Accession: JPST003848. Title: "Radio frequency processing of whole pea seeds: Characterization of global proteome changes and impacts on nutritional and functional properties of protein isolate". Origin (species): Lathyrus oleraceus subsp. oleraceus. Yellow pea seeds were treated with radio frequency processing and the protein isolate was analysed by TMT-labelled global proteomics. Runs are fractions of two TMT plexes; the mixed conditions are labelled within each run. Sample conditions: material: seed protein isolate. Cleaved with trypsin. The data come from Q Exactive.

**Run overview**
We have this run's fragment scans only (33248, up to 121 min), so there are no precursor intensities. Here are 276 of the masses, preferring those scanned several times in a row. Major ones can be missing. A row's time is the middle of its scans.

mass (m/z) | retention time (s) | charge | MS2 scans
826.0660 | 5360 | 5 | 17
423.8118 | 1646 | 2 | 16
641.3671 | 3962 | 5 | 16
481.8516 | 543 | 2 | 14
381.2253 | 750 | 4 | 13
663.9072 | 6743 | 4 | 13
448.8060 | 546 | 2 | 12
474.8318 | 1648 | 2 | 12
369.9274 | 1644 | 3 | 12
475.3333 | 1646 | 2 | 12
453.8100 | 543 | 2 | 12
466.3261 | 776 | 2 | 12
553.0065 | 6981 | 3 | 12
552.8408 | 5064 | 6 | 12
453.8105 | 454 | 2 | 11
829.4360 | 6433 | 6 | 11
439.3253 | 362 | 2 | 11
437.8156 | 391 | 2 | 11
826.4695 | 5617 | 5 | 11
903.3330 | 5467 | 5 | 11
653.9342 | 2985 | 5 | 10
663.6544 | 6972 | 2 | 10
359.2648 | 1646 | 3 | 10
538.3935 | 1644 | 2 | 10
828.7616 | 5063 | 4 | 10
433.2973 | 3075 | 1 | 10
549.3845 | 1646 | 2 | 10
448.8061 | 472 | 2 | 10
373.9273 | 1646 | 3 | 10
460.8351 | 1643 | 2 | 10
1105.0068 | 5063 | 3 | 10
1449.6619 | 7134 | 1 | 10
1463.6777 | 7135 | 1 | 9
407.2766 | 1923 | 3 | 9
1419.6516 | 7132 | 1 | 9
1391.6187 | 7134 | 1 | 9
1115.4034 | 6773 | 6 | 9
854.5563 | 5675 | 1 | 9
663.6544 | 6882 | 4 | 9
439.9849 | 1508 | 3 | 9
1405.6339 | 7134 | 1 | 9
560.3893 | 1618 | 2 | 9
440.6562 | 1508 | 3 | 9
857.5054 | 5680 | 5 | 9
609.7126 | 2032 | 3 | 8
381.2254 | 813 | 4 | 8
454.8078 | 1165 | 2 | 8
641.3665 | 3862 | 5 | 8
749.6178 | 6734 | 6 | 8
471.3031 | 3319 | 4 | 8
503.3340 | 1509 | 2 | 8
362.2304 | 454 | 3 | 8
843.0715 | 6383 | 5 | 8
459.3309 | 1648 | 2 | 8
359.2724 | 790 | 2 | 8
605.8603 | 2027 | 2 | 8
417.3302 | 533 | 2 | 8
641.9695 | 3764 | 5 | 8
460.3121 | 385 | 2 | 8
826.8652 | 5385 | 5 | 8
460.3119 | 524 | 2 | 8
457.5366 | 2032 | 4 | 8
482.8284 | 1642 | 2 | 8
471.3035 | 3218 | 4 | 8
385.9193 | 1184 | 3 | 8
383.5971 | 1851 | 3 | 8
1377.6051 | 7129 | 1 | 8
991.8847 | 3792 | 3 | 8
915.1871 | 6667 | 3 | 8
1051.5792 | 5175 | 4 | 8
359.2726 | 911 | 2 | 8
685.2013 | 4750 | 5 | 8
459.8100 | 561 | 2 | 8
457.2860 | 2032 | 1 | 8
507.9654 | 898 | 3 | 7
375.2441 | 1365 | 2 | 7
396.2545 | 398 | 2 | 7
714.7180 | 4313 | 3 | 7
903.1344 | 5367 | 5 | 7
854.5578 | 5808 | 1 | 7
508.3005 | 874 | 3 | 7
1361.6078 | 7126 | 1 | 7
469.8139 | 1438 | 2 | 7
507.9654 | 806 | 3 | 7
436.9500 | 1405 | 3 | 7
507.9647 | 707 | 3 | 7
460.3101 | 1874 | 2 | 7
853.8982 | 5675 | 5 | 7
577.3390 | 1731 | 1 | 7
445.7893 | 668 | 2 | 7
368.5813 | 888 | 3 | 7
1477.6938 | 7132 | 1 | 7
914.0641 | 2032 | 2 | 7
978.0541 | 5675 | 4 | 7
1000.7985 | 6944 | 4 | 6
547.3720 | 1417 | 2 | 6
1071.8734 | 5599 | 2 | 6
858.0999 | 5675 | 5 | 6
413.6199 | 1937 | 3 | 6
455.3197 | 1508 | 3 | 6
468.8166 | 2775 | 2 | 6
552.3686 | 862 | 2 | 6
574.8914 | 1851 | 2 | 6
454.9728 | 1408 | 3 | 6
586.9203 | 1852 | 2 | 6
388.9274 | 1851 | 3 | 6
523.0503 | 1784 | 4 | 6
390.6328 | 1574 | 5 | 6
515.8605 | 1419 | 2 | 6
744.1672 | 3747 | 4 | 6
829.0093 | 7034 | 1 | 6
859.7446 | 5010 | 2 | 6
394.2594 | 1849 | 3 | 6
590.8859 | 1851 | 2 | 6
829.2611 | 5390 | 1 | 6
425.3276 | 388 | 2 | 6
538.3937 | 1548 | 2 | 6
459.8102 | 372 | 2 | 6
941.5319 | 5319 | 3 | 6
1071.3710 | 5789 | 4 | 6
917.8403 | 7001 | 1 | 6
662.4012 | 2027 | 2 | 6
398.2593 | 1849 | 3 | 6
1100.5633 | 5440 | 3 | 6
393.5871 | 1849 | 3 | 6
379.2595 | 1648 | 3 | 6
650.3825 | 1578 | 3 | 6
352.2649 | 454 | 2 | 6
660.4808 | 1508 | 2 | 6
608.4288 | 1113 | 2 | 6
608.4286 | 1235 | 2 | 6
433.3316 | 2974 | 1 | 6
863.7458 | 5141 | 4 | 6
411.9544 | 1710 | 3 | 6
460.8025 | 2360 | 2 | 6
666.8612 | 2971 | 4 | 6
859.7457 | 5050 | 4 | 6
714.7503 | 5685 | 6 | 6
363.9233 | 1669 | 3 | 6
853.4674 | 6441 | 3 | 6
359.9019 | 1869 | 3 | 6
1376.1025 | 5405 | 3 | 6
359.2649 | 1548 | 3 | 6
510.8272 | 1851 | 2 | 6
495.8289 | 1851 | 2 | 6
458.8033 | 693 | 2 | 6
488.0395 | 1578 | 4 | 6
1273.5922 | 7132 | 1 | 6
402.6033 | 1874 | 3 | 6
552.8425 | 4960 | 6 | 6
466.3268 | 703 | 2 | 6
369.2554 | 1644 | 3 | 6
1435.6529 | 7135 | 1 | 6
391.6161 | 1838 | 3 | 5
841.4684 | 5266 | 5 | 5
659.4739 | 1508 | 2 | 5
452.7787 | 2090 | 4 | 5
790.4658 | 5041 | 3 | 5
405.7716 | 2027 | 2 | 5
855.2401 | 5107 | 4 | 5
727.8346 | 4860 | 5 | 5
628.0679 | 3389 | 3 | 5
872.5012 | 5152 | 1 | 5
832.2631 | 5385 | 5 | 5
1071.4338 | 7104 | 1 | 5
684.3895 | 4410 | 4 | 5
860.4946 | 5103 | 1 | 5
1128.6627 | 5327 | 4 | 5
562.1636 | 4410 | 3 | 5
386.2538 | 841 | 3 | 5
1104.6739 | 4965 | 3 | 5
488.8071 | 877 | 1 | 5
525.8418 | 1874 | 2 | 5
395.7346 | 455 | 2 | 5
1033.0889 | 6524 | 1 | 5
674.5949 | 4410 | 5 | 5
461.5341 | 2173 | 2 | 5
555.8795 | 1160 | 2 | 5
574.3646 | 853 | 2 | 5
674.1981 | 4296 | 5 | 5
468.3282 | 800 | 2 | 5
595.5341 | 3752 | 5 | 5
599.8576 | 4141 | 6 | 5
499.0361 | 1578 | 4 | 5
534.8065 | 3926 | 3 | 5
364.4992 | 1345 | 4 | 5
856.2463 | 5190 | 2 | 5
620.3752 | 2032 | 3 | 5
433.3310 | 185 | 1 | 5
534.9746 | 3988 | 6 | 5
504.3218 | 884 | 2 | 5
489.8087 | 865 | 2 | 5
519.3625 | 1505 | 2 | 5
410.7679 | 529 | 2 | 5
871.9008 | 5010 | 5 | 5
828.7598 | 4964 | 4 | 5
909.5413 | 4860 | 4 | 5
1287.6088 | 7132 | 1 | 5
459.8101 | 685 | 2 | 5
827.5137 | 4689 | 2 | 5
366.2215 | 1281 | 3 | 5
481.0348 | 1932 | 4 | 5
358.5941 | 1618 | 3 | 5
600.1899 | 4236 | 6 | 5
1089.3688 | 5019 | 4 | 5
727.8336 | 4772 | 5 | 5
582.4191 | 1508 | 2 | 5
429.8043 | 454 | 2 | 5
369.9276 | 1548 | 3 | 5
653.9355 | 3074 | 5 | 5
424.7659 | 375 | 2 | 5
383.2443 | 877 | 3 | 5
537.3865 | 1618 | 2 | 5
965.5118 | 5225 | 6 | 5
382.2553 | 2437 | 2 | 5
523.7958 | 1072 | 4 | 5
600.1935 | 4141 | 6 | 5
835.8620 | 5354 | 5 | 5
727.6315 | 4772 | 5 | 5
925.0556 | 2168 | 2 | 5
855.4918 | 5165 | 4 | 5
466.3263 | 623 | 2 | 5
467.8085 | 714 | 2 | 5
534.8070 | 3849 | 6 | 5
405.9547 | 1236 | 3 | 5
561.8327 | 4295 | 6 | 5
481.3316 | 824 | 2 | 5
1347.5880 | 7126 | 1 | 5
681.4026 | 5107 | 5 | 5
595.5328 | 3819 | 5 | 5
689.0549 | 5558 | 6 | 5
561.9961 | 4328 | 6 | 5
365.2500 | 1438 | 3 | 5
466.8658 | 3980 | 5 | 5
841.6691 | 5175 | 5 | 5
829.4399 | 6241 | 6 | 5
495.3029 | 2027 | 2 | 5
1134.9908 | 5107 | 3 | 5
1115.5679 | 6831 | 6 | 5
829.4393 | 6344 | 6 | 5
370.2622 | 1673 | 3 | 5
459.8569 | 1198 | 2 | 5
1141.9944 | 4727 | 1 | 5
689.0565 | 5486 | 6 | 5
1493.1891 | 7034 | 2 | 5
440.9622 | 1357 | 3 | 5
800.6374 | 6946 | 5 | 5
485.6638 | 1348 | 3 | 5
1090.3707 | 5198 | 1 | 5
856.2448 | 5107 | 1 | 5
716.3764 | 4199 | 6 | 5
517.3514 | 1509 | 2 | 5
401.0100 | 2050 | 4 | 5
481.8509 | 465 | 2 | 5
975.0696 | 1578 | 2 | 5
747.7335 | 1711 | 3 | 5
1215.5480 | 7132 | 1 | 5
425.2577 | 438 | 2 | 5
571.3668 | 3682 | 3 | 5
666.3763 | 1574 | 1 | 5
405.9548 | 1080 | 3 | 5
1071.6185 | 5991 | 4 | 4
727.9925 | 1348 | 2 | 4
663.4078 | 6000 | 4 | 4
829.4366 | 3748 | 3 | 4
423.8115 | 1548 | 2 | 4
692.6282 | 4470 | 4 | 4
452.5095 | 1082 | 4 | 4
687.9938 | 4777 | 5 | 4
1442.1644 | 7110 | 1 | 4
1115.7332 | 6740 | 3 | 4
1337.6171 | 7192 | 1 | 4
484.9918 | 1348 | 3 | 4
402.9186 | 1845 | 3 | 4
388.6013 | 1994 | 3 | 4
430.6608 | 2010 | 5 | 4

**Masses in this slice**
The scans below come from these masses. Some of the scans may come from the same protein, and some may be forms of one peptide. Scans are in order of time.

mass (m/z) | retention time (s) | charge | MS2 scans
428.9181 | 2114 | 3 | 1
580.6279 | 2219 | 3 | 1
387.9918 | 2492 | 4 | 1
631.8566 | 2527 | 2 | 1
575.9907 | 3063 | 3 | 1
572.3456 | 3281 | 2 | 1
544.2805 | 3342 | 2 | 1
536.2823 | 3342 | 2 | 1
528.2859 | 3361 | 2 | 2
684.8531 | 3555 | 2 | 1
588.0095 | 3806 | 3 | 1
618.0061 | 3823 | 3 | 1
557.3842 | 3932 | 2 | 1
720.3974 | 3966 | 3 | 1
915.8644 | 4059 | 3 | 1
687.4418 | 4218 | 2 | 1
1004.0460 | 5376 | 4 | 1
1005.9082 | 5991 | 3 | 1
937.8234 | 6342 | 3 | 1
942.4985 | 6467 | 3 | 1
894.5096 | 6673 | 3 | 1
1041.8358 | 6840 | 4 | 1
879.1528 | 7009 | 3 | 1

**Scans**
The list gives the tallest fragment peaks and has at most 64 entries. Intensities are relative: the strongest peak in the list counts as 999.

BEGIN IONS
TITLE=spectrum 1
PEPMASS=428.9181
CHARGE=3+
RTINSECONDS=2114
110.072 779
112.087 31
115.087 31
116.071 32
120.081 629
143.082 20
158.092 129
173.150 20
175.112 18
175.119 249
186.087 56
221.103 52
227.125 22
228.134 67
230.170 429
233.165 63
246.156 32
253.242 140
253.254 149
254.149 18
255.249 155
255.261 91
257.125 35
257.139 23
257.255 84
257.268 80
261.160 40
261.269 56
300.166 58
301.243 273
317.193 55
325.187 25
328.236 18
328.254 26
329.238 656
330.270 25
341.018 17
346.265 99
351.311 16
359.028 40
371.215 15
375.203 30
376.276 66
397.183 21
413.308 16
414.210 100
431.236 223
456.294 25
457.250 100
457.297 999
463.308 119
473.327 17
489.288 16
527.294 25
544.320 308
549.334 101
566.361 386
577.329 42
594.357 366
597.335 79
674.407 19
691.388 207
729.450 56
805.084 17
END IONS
Fragment matches: 175.119 y1 +R; 246.156 y2 +A; 317.193 y3 +A; 431.236 y4 +N; 544.320 y5 +L; 691.388 y6 +F; 329.238 b1 +(+229.16)-V; 457.297 b2 +Q; 594.357 b3 +H; 371.215 b4(2+) +F; 158.092 y1-NH3; 300.166 y3-NH3; 414.210 y4-NH3; 527.294 y5-NH3; 577.329 b3-NH3; 301.243 a1; 566.361 a3; 115.087 internal-AA-CO; 143.082 internal-AA; 186.087 internal-NA; 228.134 internal-LN; 233.165 internal-FL-CO; 257.125 internal-NAA; 261.160 internal-FL; 375.203 internal-FLN; 110.072 H immonium; 112.087 R-NH3 immonium; 120.081 F immonium; 230.170 intact tag
Ranked matches:
1) (+229.16)-VQHFLNAAR	0.99

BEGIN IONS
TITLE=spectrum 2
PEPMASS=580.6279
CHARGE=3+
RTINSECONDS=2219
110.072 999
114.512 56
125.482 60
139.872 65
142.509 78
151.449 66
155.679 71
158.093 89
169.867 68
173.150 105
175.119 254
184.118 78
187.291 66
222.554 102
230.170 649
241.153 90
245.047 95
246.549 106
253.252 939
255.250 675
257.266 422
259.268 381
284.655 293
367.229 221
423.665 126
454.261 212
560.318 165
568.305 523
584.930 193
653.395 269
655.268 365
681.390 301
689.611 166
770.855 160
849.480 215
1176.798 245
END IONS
Fragment matches: 175.119 y1 +R; 655.268 y5; 367.229 b1 +[+229.1629]-H; 184.118 b1(2+); 454.261 b2 +S; 568.305 b3 +N; 284.655 b3(2+); 681.390 b4 +I; 849.480 b6 +PA; 158.093 y1-NH3; 653.395 a4; 110.072 H immonium; 230.170 intact tag
Ranked matches:
1) [+229.1629]-HSNIPAHVSPC[+45.9877]FR	0.90

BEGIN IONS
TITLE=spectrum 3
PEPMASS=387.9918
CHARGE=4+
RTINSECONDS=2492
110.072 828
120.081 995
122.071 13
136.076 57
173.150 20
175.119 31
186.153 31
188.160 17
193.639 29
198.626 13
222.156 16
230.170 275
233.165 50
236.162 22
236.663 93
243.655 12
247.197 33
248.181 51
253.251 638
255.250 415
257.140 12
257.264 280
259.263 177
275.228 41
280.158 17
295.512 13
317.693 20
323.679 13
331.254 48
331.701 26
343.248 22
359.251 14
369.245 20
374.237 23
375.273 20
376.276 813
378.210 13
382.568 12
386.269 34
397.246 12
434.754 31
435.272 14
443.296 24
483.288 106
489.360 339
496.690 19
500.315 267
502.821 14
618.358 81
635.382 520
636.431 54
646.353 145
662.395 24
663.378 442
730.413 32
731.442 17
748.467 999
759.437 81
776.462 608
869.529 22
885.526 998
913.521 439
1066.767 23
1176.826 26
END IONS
Fragment matches: 376.276 y1 +K(+229.16); 489.360 y2 +I; 636.431 y3 +F; 386.269 b1 +(+229.16)-R; 193.639 b1(2+); 500.315 b2 +N; 663.378 b3 +Y; 776.462 b4 +L; 913.521 b5 +H; 359.251 y1-NH3; 435.272 y5-NH3(2+); 483.288 b2-NH3; 646.353 b3-NH3; 323.679 b3-NH3(2+); 759.437 b4-NH3; 635.382 a3; 748.467 a4; 885.526 a5; 110.072 H immonium; 120.081 F immonium; 136.076 Y immonium; 230.170 intact tag
Ranked matches:
1) (+229.16)-RNYLHFIK(+229.16)	0.99

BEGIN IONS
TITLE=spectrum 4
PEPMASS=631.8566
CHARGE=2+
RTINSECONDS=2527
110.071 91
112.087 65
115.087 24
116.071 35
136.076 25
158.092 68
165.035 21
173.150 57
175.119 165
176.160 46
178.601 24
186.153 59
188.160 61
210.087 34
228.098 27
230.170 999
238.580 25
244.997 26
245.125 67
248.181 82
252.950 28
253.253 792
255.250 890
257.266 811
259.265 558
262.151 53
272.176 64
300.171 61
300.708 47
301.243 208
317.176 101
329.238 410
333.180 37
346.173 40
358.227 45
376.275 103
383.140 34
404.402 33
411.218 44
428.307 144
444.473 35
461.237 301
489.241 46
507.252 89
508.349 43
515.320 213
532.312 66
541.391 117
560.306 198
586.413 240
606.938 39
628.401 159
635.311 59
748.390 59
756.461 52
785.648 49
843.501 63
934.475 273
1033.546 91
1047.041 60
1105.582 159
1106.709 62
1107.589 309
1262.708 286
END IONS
Fragment matches: 175.119 y1 +R; 262.151 y2 +S; 507.252 y5 +SGT; 635.311 y6 +Q; 748.390 y7 +L; 934.475 y8 +W; 329.238 b1 +(+229.16)-V; 515.320 b2 +W; 628.401 b3 +L; 756.461 b4 +Q; 843.501 b5 +S; 158.092 y1-NH3; 245.125 y2-NH3; 346.173 y3-NH3; 489.241 y5-H2O; 301.243 a1; 1262.708 parent; 112.087 R-NH3 immonium; 230.170 intact tag
Ranked matches:
1) (+229.16)-VWLQSGTSR	0.99

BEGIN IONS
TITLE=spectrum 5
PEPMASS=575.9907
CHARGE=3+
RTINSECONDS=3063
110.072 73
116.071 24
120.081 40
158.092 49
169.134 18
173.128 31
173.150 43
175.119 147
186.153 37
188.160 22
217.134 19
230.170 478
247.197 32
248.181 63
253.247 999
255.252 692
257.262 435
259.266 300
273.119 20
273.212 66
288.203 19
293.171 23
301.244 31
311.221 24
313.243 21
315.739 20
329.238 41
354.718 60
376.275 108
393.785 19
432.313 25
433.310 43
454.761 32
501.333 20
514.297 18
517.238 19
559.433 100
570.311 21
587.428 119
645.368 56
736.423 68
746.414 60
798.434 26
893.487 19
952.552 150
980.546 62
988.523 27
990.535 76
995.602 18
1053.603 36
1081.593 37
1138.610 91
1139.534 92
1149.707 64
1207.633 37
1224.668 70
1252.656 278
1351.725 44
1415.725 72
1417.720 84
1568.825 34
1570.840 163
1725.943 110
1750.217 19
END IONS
Fragment matches: 175.119 y1 +R; 288.203 y2 +I; 645.368 y6; 746.414 y7 +T; 893.487 y8 +F; 990.535 y9 +P; 1139.534 y10 +C[+45.9877]; 587.428 b1 +[+229.1629]-K[+229.1629]; 736.423 b2 +C[+45.9877]; 980.546 b4 +PF; 1081.593 b5 +T; 1138.610 b6 +G; 1252.656 b7 +N; 1351.725 b8 +V; 158.092 y1-NH3; 559.433 a1; 952.552 a4; 1053.603 a5; 1224.668 a7; 570.311 parent-NH3(3+); 1725.943 parent; 273.119 internal-TGN; 517.238 internal-PFTGN; 120.081 F immonium; 230.170 intact tag
Ranked matches:
1) [+229.1629]-K[+229.1629]C[+45.9877]PFTGNVSIR	0.90

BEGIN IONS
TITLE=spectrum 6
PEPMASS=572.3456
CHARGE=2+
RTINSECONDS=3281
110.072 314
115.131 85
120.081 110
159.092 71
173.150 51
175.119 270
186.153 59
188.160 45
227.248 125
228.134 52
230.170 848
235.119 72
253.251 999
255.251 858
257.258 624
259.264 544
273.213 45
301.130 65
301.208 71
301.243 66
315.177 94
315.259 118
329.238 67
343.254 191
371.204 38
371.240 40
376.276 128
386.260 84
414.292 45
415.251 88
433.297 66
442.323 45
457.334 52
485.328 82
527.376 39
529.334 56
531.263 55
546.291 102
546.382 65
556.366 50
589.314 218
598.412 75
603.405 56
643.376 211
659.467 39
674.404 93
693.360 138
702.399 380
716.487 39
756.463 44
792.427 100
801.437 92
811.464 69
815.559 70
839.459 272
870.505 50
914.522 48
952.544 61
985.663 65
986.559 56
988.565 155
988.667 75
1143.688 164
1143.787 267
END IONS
Fragment matches: 175.119 y1 +R; 801.437 y6; 343.254 b1 +(+229.16)-I; 529.334 b2 +W; 643.376 b3 +N; 756.463 b4 +I; 870.505 b5 +N; 371.204 y3-NH3; 952.544 b6-NH3; 315.259 a1; 1143.688 parent; 159.092 W immonium; 230.170 intact tag
Ranked matches:
1) (+229.16)-IWNINVR	0.90

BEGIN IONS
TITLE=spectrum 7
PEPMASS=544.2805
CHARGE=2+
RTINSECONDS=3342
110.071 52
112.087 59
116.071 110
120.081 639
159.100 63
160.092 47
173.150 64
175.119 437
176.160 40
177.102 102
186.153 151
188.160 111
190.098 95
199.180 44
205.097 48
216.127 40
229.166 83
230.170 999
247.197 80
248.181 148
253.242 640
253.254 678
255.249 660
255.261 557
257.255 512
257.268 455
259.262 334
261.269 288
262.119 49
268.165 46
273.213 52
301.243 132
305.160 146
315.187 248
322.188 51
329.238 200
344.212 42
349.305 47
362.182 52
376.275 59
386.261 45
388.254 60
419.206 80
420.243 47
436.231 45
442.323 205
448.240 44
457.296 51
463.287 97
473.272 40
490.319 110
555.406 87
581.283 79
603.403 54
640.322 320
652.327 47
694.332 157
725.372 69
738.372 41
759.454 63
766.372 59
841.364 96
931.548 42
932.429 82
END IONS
Fragment matches: 175.119 y1 +R; 322.188 y2 +F; 436.231 y4 +GG; 640.322 y6 +GF; 448.240 b1 +(+229.16)-W(+31.99); 652.327 b3 +GF; 766.372 b5 +GG; 305.160 y2-NH3; 362.182 y3-NH3; 419.206 y4-NH3; 420.243 a1; 112.087 R-NH3 immonium; 120.081 F immonium; 230.170 intact tag
Ranked matches:
1) (+229.16)-W(+31.99)GFGGFR	0.30

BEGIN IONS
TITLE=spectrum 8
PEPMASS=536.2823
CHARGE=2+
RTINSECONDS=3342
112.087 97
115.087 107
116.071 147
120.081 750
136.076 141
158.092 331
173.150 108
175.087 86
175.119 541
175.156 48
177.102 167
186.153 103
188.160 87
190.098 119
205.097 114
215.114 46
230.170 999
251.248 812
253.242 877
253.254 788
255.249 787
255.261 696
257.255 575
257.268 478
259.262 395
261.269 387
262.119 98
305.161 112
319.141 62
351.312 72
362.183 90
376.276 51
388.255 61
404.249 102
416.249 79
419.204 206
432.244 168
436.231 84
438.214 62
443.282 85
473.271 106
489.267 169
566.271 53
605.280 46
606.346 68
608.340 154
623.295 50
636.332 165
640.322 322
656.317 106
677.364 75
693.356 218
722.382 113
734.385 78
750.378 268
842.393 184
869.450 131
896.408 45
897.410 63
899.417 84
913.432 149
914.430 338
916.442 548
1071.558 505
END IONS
Fragment matches: 175.119 y1 +R; 436.231 y4 +GGF; 640.322 y6 +GF; 432.244 b1 +(+229.16)-W(+15.99); 489.267 b2 +G; 636.332 b3 +F; 693.356 b4 +G; 750.378 b5 +G; 158.092 y1-NH3; 305.161 y2-NH3; 362.183 y3-NH3; 419.204 y4-NH3; 566.271 y5-NH3; 623.295 y6-NH3; 404.249 a1; 608.340 a3; 722.382 a5; 1071.558 parent; 262.119 internal-GFG; 319.141 internal-GFGG; 112.087 R-NH3 immonium; 120.081 F immonium; 230.170 intact tag
Ranked matches:
1) (+229.16)-W(+15.99)GFGGFR	0.75

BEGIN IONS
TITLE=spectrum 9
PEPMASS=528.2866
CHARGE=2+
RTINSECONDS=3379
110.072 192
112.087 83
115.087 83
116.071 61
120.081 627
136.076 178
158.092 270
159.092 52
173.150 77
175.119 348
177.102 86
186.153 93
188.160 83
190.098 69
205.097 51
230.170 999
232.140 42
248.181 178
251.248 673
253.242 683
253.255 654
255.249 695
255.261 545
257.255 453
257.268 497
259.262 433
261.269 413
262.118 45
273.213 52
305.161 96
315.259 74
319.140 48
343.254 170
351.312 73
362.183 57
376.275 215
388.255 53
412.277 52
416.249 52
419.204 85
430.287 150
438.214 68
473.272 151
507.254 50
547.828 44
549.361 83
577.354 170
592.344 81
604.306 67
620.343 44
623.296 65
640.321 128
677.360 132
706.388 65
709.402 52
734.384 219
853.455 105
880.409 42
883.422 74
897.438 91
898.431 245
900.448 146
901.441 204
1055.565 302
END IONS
Fragment matches: 175.119 y1 +R; 640.321 y6; 416.249 b1 +(+229.16)-W; 473.272 b2 +G; 620.343 b3 +F; 677.360 b4 +G; 734.384 b5 +G; 158.092 y1-NH3; 305.161 y2-NH3; 362.183 y3-NH3; 419.204 y4-NH3; 623.296 y6-NH3; 388.255 a1; 592.344 a3; 706.388 a5; 1055.565 parent; 112.087 R-NH3 immonium; 120.081 F immonium; 159.092 W immonium; 230.170 intact tag
Ranked matches:
1) (+229.16)-WGFGGFR	0.99

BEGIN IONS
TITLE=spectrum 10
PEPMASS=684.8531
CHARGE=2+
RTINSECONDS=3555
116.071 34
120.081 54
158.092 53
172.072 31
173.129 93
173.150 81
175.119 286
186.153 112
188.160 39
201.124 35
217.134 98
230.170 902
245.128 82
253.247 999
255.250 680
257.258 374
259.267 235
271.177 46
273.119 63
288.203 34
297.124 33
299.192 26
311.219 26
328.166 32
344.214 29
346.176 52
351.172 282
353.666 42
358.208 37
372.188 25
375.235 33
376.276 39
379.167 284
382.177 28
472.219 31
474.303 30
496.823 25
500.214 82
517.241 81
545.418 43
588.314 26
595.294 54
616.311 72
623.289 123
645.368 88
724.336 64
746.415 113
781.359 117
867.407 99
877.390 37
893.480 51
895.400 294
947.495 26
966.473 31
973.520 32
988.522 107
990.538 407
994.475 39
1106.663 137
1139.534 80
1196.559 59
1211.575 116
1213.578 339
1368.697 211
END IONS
Compared with scan 5, the neutral mass is about 357.26 Da lighter. Recurring here: scan 5's y1, y2, y6, y7, y8 and y9. Moved by the same mass: scan 5's b2 to 379.167 (b1 here), b4 to 623.289 (b3 here), b5 to 724.336 (b4 here), b6 to 781.359 (b5 here), b7 to 895.400 (b6 here).
Fragment matches: 175.119 y1 +R; 288.203 y2 +I; 375.235 y3 +S; 474.303 y4 +V; 645.368 y6 +GN; 746.415 y7 +T; 893.480 y8 +F; 990.538 y9 +P; 379.167 b1 +[+229.1629]-C[+45.9877]; 623.289 b3 +PF; 724.336 b4 +T; 781.359 b5 +G; 895.400 b6 +N; 994.475 b7 +V; 158.092 y1-NH3; 271.177 y2-NH3; 358.208 y3-NH3; 877.390 b6-H2O; 351.172 a1; 595.294 a3; 867.407 a6; 966.473 a7; 1368.697 parent; 273.119 internal-TGN; 328.166 internal-PFT-H2O; 346.176 internal-PFT; 372.188 internal-TGNV; 517.241 internal-PFTGN; 616.311 internal-PFTGNV; 120.081 F immonium; 230.170 intact tag
Ranked matches:
1) [+229.1629]-C[+45.9877]PFTGNVSIR	0.90

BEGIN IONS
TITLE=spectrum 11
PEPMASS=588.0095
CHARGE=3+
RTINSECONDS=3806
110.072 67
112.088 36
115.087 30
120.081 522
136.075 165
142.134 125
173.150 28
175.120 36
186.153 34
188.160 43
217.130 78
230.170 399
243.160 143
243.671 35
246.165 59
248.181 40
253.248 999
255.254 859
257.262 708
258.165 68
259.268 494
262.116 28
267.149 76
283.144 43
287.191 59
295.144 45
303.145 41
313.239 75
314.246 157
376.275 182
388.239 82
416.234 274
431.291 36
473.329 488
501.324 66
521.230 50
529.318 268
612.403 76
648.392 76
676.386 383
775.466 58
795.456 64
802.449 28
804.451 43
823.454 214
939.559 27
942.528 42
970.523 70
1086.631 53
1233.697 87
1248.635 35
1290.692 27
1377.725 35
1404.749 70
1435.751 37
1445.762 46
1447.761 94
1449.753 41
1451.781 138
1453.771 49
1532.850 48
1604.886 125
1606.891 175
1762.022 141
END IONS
Fragment matches: 376.275 y1 +K(+229.16); 473.329 y2 +P; 939.559 y5 +FYR; 1086.631 y6 +F; 1233.697 y7 +F; 287.191 b1 +(+229.16)-G; 416.234 b2 +E; 529.318 b3 +I; 676.386 b4 +F; 823.454 b5 +F; 970.523 b6 +F; 612.403 y3-NH3; 775.466 y4-NH3; 388.239 a2; 501.324 a3; 648.392 a4; 795.456 a5; 942.528 a6; 112.088 R-NH3 immonium; 120.081 F immonium; 136.075 Y immonium; 230.170 intact tag
Ranked matches:
1) (+229.16)-GEIFFFYRPK(+229.16)	0.99

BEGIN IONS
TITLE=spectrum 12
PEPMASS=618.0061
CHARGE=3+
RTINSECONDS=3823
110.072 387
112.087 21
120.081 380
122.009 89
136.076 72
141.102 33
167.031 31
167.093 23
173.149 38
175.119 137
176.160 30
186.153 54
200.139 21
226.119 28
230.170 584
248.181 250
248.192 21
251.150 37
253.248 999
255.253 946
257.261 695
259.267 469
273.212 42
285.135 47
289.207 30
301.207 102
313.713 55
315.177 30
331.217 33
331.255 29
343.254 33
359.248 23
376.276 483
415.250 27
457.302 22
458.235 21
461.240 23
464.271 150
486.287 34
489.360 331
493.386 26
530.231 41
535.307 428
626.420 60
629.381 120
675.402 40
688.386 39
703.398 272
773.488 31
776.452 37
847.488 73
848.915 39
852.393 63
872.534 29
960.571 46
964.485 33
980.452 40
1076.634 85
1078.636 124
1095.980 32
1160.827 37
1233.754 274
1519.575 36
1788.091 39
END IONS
Fragment matches: 376.276 y1 +K[+229.1629]; 489.360 y2 +L; 626.420 y3 +H; 313.713 y3(2+); 773.488 y4 +F; 301.207 b1 +[+229.1629]-A; 464.271 b2 +Y; 535.307 b3 +A; 703.398 b5 +PA; 852.393 b6 +C[+45.9877]; 980.452 b7 +Q; 359.248 y1-NH3; 273.212 a1; 675.402 a5; 110.072 H immonium; 120.081 F immonium; 136.076 Y immonium; 230.170 intact tag
Ranked matches:
1) [+229.1629]-AYAPAC[+45.9877]QVFHLK[+229.1629]	0.90
Probable second peptide in the scan: (+229.16)-TANLFALVR, charge 2, m/z 617.38; its peaks: 175.119 y1; 629.381 b4; 776.452 b5; 847.488 b6; 960.571 b7

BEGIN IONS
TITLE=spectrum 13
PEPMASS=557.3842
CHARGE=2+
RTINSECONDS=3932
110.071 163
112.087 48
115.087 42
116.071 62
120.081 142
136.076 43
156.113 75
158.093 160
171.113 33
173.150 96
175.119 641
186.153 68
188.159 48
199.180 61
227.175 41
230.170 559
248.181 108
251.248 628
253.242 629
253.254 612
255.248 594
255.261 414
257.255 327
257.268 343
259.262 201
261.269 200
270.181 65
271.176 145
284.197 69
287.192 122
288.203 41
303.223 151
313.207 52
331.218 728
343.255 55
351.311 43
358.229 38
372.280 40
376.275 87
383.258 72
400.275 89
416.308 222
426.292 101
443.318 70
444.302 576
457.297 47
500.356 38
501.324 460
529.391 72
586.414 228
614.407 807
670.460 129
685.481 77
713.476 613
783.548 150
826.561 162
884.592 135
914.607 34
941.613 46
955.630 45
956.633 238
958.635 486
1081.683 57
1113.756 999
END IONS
Fragment matches: 175.119 y1 +R; 288.203 y2 +L; 500.356 y4 +VL; 670.460 y6 +GL; 783.548 y7 +L; 331.218 b1 +(+229.16)-T; 444.302 b2 +L; 501.324 b3 +G; 614.407 b4 +L; 713.476 b5 +V; 826.561 b6 +L; 158.093 y1-NH3; 271.176 y2-NH3; 426.292 b2-H2O; 303.223 a1; 416.308 a2; 586.414 a4; 685.481 a5; 1113.756 parent; 270.181 internal-GLV; 284.197 internal-LGL; 112.087 R-NH3 immonium; 230.170 intact tag
Ranked matches:
1) (+229.16)-TLGLVLLR	0.99

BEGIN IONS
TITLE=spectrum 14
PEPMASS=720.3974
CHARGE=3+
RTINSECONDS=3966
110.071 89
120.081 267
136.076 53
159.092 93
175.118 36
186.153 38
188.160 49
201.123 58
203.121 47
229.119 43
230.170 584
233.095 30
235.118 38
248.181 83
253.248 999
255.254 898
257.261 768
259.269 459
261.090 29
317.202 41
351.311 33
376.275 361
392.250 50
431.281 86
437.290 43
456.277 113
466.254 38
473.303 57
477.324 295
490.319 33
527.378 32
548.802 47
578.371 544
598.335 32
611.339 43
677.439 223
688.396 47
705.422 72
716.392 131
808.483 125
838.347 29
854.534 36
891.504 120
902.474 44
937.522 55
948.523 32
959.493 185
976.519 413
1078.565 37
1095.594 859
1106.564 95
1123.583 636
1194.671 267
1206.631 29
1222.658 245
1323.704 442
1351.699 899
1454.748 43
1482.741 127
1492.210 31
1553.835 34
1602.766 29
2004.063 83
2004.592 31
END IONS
Fragment matches: 376.275 y1 +K(+229.16); 477.324 y2 +T; 578.371 y3 +T; 677.439 y4 +V; 808.483 y5 +M; 937.522 y6 +E; 317.202 b1 +(+229.16)-S; 473.303 b2 +R; 976.519 b6; 1123.583 b7 +F; 1222.658 b8 +V; 1351.699 b9 +E; 1482.741 b10 +M; 456.277 b2-NH3; 716.392 b4-NH3; 902.474 b5-NH3; 959.493 b6-NH3; 1106.564 b7-NH3; 948.523 a6; 1095.594 a7; 1323.704 a9; 1454.748 a10; 201.123 internal-VT; 229.119 internal-VE; 233.095 internal-EM-CO; 261.090 internal-EM; 120.081 F immonium; 136.076 Y immonium; 159.092 W immonium; 230.170 intact tag
Ranked matches:
1) (+229.16)-SRPYWGFVEMVTTK(+229.16)	0.99

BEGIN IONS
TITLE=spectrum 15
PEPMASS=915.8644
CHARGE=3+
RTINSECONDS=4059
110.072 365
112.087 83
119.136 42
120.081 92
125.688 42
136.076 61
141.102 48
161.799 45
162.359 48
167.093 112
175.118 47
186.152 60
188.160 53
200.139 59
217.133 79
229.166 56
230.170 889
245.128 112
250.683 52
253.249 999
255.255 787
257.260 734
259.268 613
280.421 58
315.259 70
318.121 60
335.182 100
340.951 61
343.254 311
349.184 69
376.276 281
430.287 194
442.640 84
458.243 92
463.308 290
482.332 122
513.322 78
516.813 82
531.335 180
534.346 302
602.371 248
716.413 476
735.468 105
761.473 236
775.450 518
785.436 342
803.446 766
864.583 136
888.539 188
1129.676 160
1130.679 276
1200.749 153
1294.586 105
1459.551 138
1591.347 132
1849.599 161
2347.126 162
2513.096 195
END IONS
Fragment matches: no ion series assigned
Ranked matches: unassigned

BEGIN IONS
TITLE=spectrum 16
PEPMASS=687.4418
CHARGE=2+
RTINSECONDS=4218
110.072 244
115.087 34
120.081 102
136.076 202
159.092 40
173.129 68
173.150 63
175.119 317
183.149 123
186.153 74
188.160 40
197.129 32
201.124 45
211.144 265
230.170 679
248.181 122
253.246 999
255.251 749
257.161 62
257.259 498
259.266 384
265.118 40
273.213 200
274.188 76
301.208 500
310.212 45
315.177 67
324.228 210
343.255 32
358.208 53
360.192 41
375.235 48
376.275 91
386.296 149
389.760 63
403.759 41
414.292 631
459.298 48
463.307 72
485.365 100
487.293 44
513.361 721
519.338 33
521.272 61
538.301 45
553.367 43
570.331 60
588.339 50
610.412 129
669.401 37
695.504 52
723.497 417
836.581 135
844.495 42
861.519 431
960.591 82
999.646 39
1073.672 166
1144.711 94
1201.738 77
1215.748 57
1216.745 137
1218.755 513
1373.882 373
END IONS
Fragment matches: 175.119 y1 +R; 274.188 y2 +V; 375.235 y3 +T; 538.301 y4 +Y; 861.519 y7 +PLI; 960.591 y8 +V; 1073.672 y9 +L; 301.208 b1 +(+229.16)-A; 414.292 b2 +L; 513.361 b3 +V; 610.412 b4 +P; 723.497 b5 +L; 836.581 b6 +I; 999.646 b7 +Y; 257.161 y2-NH3; 358.208 y3-NH3; 521.272 y4-NH3; 844.495 y7-NH3; 273.213 a1; 386.296 a2; 485.365 a3; 695.504 a5; 173.129 internal-TV-CO; 183.149 internal-PL-CO; 197.129 internal-VP; 201.124 internal-TV; 211.144 internal-PL; 265.118 internal-YT; 310.212 internal-LVP; 324.228 internal-PLI; 487.293 internal-PLIY; 588.339 internal-PLIYT; 136.076 Y immonium; 230.170 intact tag
Ranked matches:
1) (+229.16)-ALVPLIYTVR	0.99

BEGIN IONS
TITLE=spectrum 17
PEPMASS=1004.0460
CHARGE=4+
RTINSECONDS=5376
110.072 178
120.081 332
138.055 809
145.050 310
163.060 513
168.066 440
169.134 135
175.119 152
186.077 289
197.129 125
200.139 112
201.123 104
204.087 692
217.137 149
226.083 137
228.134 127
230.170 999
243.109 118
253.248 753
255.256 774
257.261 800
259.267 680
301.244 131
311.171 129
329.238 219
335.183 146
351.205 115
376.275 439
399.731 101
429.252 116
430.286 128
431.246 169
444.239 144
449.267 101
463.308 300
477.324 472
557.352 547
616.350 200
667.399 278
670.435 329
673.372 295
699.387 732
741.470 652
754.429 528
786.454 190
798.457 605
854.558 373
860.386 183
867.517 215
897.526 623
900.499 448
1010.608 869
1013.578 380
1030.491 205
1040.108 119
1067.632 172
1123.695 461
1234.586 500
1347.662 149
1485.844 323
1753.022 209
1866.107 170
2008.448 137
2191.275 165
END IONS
Fragment matches: 175.119 y1 +R; 1234.586 y11; 1347.662 y12 +L; 430.286 b2 +(+229.16)-LS; 699.387 b5 +PGD; 798.457 b6 +V; 897.526 b7 +V; 1010.608 b8 +I; 1123.695 b9 +I; 1753.022 b16; 1866.107 b17 +I; 110.072 H immonium; 120.081 F immonium; 230.170 intact tag
Ranked matches:
1) (+229.16)-LSPGDVVIIPAGHPVAITASSNLNLLAFGINAENNER	0.90

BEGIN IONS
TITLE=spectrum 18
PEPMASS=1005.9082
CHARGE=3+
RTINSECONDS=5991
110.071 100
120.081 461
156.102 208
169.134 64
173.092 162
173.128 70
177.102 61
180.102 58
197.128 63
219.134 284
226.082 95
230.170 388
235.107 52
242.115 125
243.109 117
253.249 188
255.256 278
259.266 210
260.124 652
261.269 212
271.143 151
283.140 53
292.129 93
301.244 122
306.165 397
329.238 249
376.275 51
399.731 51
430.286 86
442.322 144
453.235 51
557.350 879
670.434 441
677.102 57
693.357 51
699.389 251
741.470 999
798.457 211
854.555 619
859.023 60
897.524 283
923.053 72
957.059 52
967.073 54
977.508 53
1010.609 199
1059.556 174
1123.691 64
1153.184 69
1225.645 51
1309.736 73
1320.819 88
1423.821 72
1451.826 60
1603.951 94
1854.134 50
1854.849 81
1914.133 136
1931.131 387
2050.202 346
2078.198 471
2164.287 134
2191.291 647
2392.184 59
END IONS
Relative to scan 17, the neutral mass is about 997.45 Da lighter. Shared peaks include scan 17's b2, b5, b6, b7, b8 and b9.
Fragment matches: 430.286 b2 +(+229.16)-LS; 699.389 b5 +PGD; 798.457 b6 +V; 897.524 b7 +V; 1010.609 b8 +I; 1123.691 b9 +I; 110.071 H immonium; 120.081 F immonium; 230.170 intact tag
Ranked matches:
1) (+229.16)-LSPGDVVIIPAGHPVAITASSNLNLLAF	0.60

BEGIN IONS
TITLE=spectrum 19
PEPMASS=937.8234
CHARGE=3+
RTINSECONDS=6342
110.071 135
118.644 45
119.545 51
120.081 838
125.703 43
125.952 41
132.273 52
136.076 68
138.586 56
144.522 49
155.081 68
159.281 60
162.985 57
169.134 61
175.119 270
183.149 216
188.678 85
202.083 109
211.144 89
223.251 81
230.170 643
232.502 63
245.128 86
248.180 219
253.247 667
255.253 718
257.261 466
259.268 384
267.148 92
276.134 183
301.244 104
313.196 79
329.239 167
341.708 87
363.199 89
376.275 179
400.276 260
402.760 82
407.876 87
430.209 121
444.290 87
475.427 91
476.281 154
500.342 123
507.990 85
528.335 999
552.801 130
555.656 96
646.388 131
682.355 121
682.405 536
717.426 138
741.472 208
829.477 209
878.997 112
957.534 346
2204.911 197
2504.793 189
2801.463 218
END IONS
Fragment matches: 175.119 y1 +R; 138.586 y2(2+) +T; 363.199 y3 +S; 476.281 y4 +L; 646.388 y6 +GI; 717.426 y7 +A; 329.239 b1 +[+229.1629]-V; 400.276 b2 +A; 528.335 b3 +Q; 682.405 b5 +PG; 829.477 b6 +F; 957.534 b7 +Q; 301.244 a1; 500.342 a3; 430.209 internal-QPGF; 120.081 F immonium; 230.170 intact tag
Ranked matches:
1) [+229.1629]-VAQPGFQFFNPLAGEC[+45.9877]LAGILSTR	0.90

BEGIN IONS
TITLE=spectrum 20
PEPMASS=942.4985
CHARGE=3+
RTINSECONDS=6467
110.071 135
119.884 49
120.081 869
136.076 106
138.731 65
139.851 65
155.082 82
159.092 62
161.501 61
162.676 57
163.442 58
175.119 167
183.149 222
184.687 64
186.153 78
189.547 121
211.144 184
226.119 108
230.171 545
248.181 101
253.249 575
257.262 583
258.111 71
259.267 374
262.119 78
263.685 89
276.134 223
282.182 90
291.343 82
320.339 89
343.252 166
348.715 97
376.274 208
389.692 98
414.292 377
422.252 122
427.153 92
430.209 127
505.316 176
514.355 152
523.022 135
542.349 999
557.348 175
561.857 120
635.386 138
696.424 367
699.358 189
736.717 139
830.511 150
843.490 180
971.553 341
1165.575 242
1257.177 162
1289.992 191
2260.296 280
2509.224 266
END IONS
Fragment matches: 175.119 y1 +R; 830.511 y8; 1165.575 y11 +GEC[+45.9877]; 343.252 b1 +[+229.1629]-L; 414.292 b2 +A; 542.349 b3 +Q; 696.424 b5 +PG; 843.490 b6 +F; 971.553 b7 +Q; 514.355 a3; 258.111 internal-AGE; 282.182 internal-PLA; 430.209 internal-QPGF; 120.081 F immonium; 230.171 intact tag
Ranked matches:
1) [+229.1629]-LAQPGFQFFNPLAGEC[+45.9877]LAGILSTR	0.90

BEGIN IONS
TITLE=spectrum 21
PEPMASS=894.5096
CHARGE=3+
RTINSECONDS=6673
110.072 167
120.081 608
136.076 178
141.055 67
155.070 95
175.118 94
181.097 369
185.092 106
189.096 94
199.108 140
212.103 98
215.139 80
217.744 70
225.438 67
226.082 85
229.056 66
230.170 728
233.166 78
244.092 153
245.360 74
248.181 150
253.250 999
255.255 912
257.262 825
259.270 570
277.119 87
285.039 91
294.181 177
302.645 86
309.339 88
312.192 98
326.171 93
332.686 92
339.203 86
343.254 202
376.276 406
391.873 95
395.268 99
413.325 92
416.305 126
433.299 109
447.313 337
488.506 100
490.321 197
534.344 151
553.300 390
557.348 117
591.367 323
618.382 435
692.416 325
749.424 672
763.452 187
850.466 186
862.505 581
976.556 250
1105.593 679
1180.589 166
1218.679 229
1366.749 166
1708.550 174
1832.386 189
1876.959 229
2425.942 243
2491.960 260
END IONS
Fragment matches: 376.276 y1 +K(+229.16); 447.313 y2 +A; 534.344 y3 +S; 591.367 y4 +G; 692.416 y5 +T; 763.452 y6 +A; 343.254 b1 +(+229.16)-L; 490.321 b2 +F; 618.382 b3 +Q; 749.424 b4 +M; 862.505 b5 +I; 976.556 b6 +N; 1105.593 b7 +E; 1218.679 b8 +L; 294.181 internal-LPT-H2O; 312.192 internal-LPT; 120.081 F immonium; 230.170 intact tag
Ranked matches:
1) (+229.16)-LFQMINELPTIFELATGSAK(+229.16)	0.99

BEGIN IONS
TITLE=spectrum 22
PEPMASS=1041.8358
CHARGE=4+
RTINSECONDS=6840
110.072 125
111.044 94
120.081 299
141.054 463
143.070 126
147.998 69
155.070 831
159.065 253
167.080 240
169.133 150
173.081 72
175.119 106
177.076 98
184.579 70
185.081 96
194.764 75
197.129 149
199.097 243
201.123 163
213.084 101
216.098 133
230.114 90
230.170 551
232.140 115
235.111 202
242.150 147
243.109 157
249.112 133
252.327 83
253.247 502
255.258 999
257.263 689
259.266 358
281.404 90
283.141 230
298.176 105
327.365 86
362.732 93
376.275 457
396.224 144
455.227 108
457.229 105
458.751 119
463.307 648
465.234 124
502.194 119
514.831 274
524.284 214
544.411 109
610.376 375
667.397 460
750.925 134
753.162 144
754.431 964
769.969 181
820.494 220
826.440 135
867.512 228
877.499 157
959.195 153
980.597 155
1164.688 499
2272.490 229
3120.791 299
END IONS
Fragment matches: no ion series assigned
Ranked matches: unknown

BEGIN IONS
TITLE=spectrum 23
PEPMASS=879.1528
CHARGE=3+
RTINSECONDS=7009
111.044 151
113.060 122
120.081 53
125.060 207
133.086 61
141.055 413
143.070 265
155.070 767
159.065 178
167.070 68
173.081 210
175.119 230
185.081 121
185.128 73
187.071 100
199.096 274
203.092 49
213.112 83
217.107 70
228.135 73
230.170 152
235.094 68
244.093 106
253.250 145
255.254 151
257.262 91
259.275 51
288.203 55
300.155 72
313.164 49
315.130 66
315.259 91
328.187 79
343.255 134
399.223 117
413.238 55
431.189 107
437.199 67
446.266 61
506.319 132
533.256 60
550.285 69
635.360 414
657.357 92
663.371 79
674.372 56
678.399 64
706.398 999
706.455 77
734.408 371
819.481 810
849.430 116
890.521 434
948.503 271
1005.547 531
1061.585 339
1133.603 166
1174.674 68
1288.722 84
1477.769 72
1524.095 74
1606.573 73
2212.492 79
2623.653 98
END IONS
Fragment matches: 175.119 y1 +R; 288.203 y2 +I; 437.199 y3 +C[+45.9877]; 550.285 y4 +L; 663.371 y5 +I; 734.408 y6 +A; 849.430 y7 +D; 948.503 y8 +V; 1061.585 y9 +I; 1174.674 y10 +I; 1288.722 y11 +N; 343.255 b1 +[+229.1629]-L; 506.319 b2 +Y; 635.360 b3 +E; 706.398 b4 +A; 819.481 b5 +L; 890.521 b6 +A; 1005.547 b7 +D; 1133.603 b8 +Q; 533.256 y4-NH3; 315.259 a1; 678.399 a4; 185.128 internal-AL; 187.071 internal-AD; 228.135 internal-NI; 244.093 internal-DQ; 300.155 internal-LAD; 315.130 internal-ADQ; 328.187 internal-IVD; 399.223 internal-IVDA; 413.238 internal-DAIL; 230.170 intact tag
Ranked matches:
1) [+229.1629]-LYEALADQLTNIIVDAILC[+45.9877]IR	0.90

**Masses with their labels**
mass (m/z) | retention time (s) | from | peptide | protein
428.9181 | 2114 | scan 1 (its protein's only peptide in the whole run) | (+229.16)-VQHFLNAAR | Serine/threonine-protein kinase BSK1-like TPR repeats domain-containing protein (A0A9D5AYR8) (rests on one peptide)
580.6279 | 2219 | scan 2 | [+229.1629]-HSNIPAHVSPC[+45.9877]FR | Small ribosomal subunit protein uS17 (A0A9D4X9J8)
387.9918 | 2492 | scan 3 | (+229.16)-RNYLHFIK(+229.16) | Small ribosomal subunit protein uS17 (A0A9D4X9J8)
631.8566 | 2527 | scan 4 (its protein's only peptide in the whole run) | (+229.16)-VWLQSGTSR | alpha-1,2-Mannosidase (A0A9D5H091) (rests on one peptide)
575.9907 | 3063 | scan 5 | [+229.1629]-K[+229.1629]C[+45.9877]PFTGNVSIR | Small ribosomal subunit protein uS17 (A0A9D4X9J8)
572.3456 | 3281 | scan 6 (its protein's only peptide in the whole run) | (+229.16)-IWNINVR | Transducin beta-like protein 2 (A0A9D4XWY0) (rests on one peptide)
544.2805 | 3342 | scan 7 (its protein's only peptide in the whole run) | (+229.16)-W(+31.99)GFGGFR (only a guess) | Glycine-rich protein (A0A9D5B8M5), if the peptide is right (rests on one peptide)
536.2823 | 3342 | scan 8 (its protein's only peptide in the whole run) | (+229.16)-W(+15.99)GFGGFR (uncertain) | Glycine-rich protein (A0A9D5B8M5), if the peptide is right (rests on one peptide)
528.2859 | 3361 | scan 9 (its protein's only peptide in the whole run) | (+229.16)-WGFGGFR | Glycine-rich protein (A0A9D5B8M5) (rests on one peptide)
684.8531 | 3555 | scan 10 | [+229.1629]-C[+45.9877]PFTGNVSIR | Small ribosomal subunit protein uS17 (A0A9D4X9J8)
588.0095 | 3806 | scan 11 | (+229.16)-GEIFFFYRPK(+229.16) | Uncharacterized protein (A0A9D4X7D9)
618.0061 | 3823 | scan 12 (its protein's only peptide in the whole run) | [+229.1629]-AYAPAC[+45.9877]QVFHLK[+229.1629] | Pectin methylesterase cgr2 (A0A9D5BRB8) (rests on one peptide)
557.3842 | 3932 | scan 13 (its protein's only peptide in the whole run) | (+229.16)-TLGLVLLR | Small nuclear ribonucleoprotein-associated protein (A0A9D5B7A1) (rests on one peptide)
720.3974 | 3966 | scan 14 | (+229.16)-SRPYWGFVEMVTTK(+229.16) | Uncharacterized protein (A0A9D4X7D9)
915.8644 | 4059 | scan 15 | unassigned | -
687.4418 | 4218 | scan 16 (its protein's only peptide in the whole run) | (+229.16)-ALVPLIYTVR | DUF7733 domain-containing protein (A0A9D4VHQ5) (rests on one peptide)
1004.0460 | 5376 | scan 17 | (+229.16)-LSPGDVVIIPAGHPVAITASSNLNLLAFGINAENNER | cvc
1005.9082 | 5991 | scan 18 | (+229.16)-LSPGDVVIIPAGHPVAITASSNLNLLAF (uncertain) | cvc, if the peptide is right
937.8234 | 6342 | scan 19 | [+229.1629]-VAQPGFQFFNPLAGEC[+45.9877]LAGILSTR | Hypersensitive-induced response protein 4 (A0A9D5BJB3)
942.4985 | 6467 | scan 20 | [+229.1629]-LAQPGFQFFNPLAGEC[+45.9877]LAGILSTR | a variant or close relative of Hypersensitive-induced response protein 4 (A0A9D5BJB3)
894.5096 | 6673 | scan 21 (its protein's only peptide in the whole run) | (+229.16)-LFQMINELPTIFELATGSAK(+229.16) | PHD finger protein ALFIN-LIKE (A0A9D4X537) (rests on one peptide)
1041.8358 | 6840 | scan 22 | unassigned | -
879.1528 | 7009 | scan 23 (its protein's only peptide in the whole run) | [+229.1629]-LYEALADQLTNIIVDAILC[+45.9877]IR | T-complex protein 1 subunit zeta 2 (A0A9D4Y537) (rests on one peptide)

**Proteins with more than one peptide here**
- Scans 2, 3, 5 and 10: 4 peptides of Small ribosomal subunit protein uS17 (KIW84_041186, A0A9D4X9J8). These scans cover residues 266-276, 297-304 and 313-325 of its 367 residues.
- Scans 11 and 14: 2 peptides of Uncharacterized protein (KIW84_058437, A0A9D4X7D9). These scans cover residues 21-30 and 91-104 of its 282 residues.
- Scans 19 and 20: 2 peptides of Hypersensitive-induced response protein 4 (KIW84_013176, A0A9D5BJB3) or of its close relatives.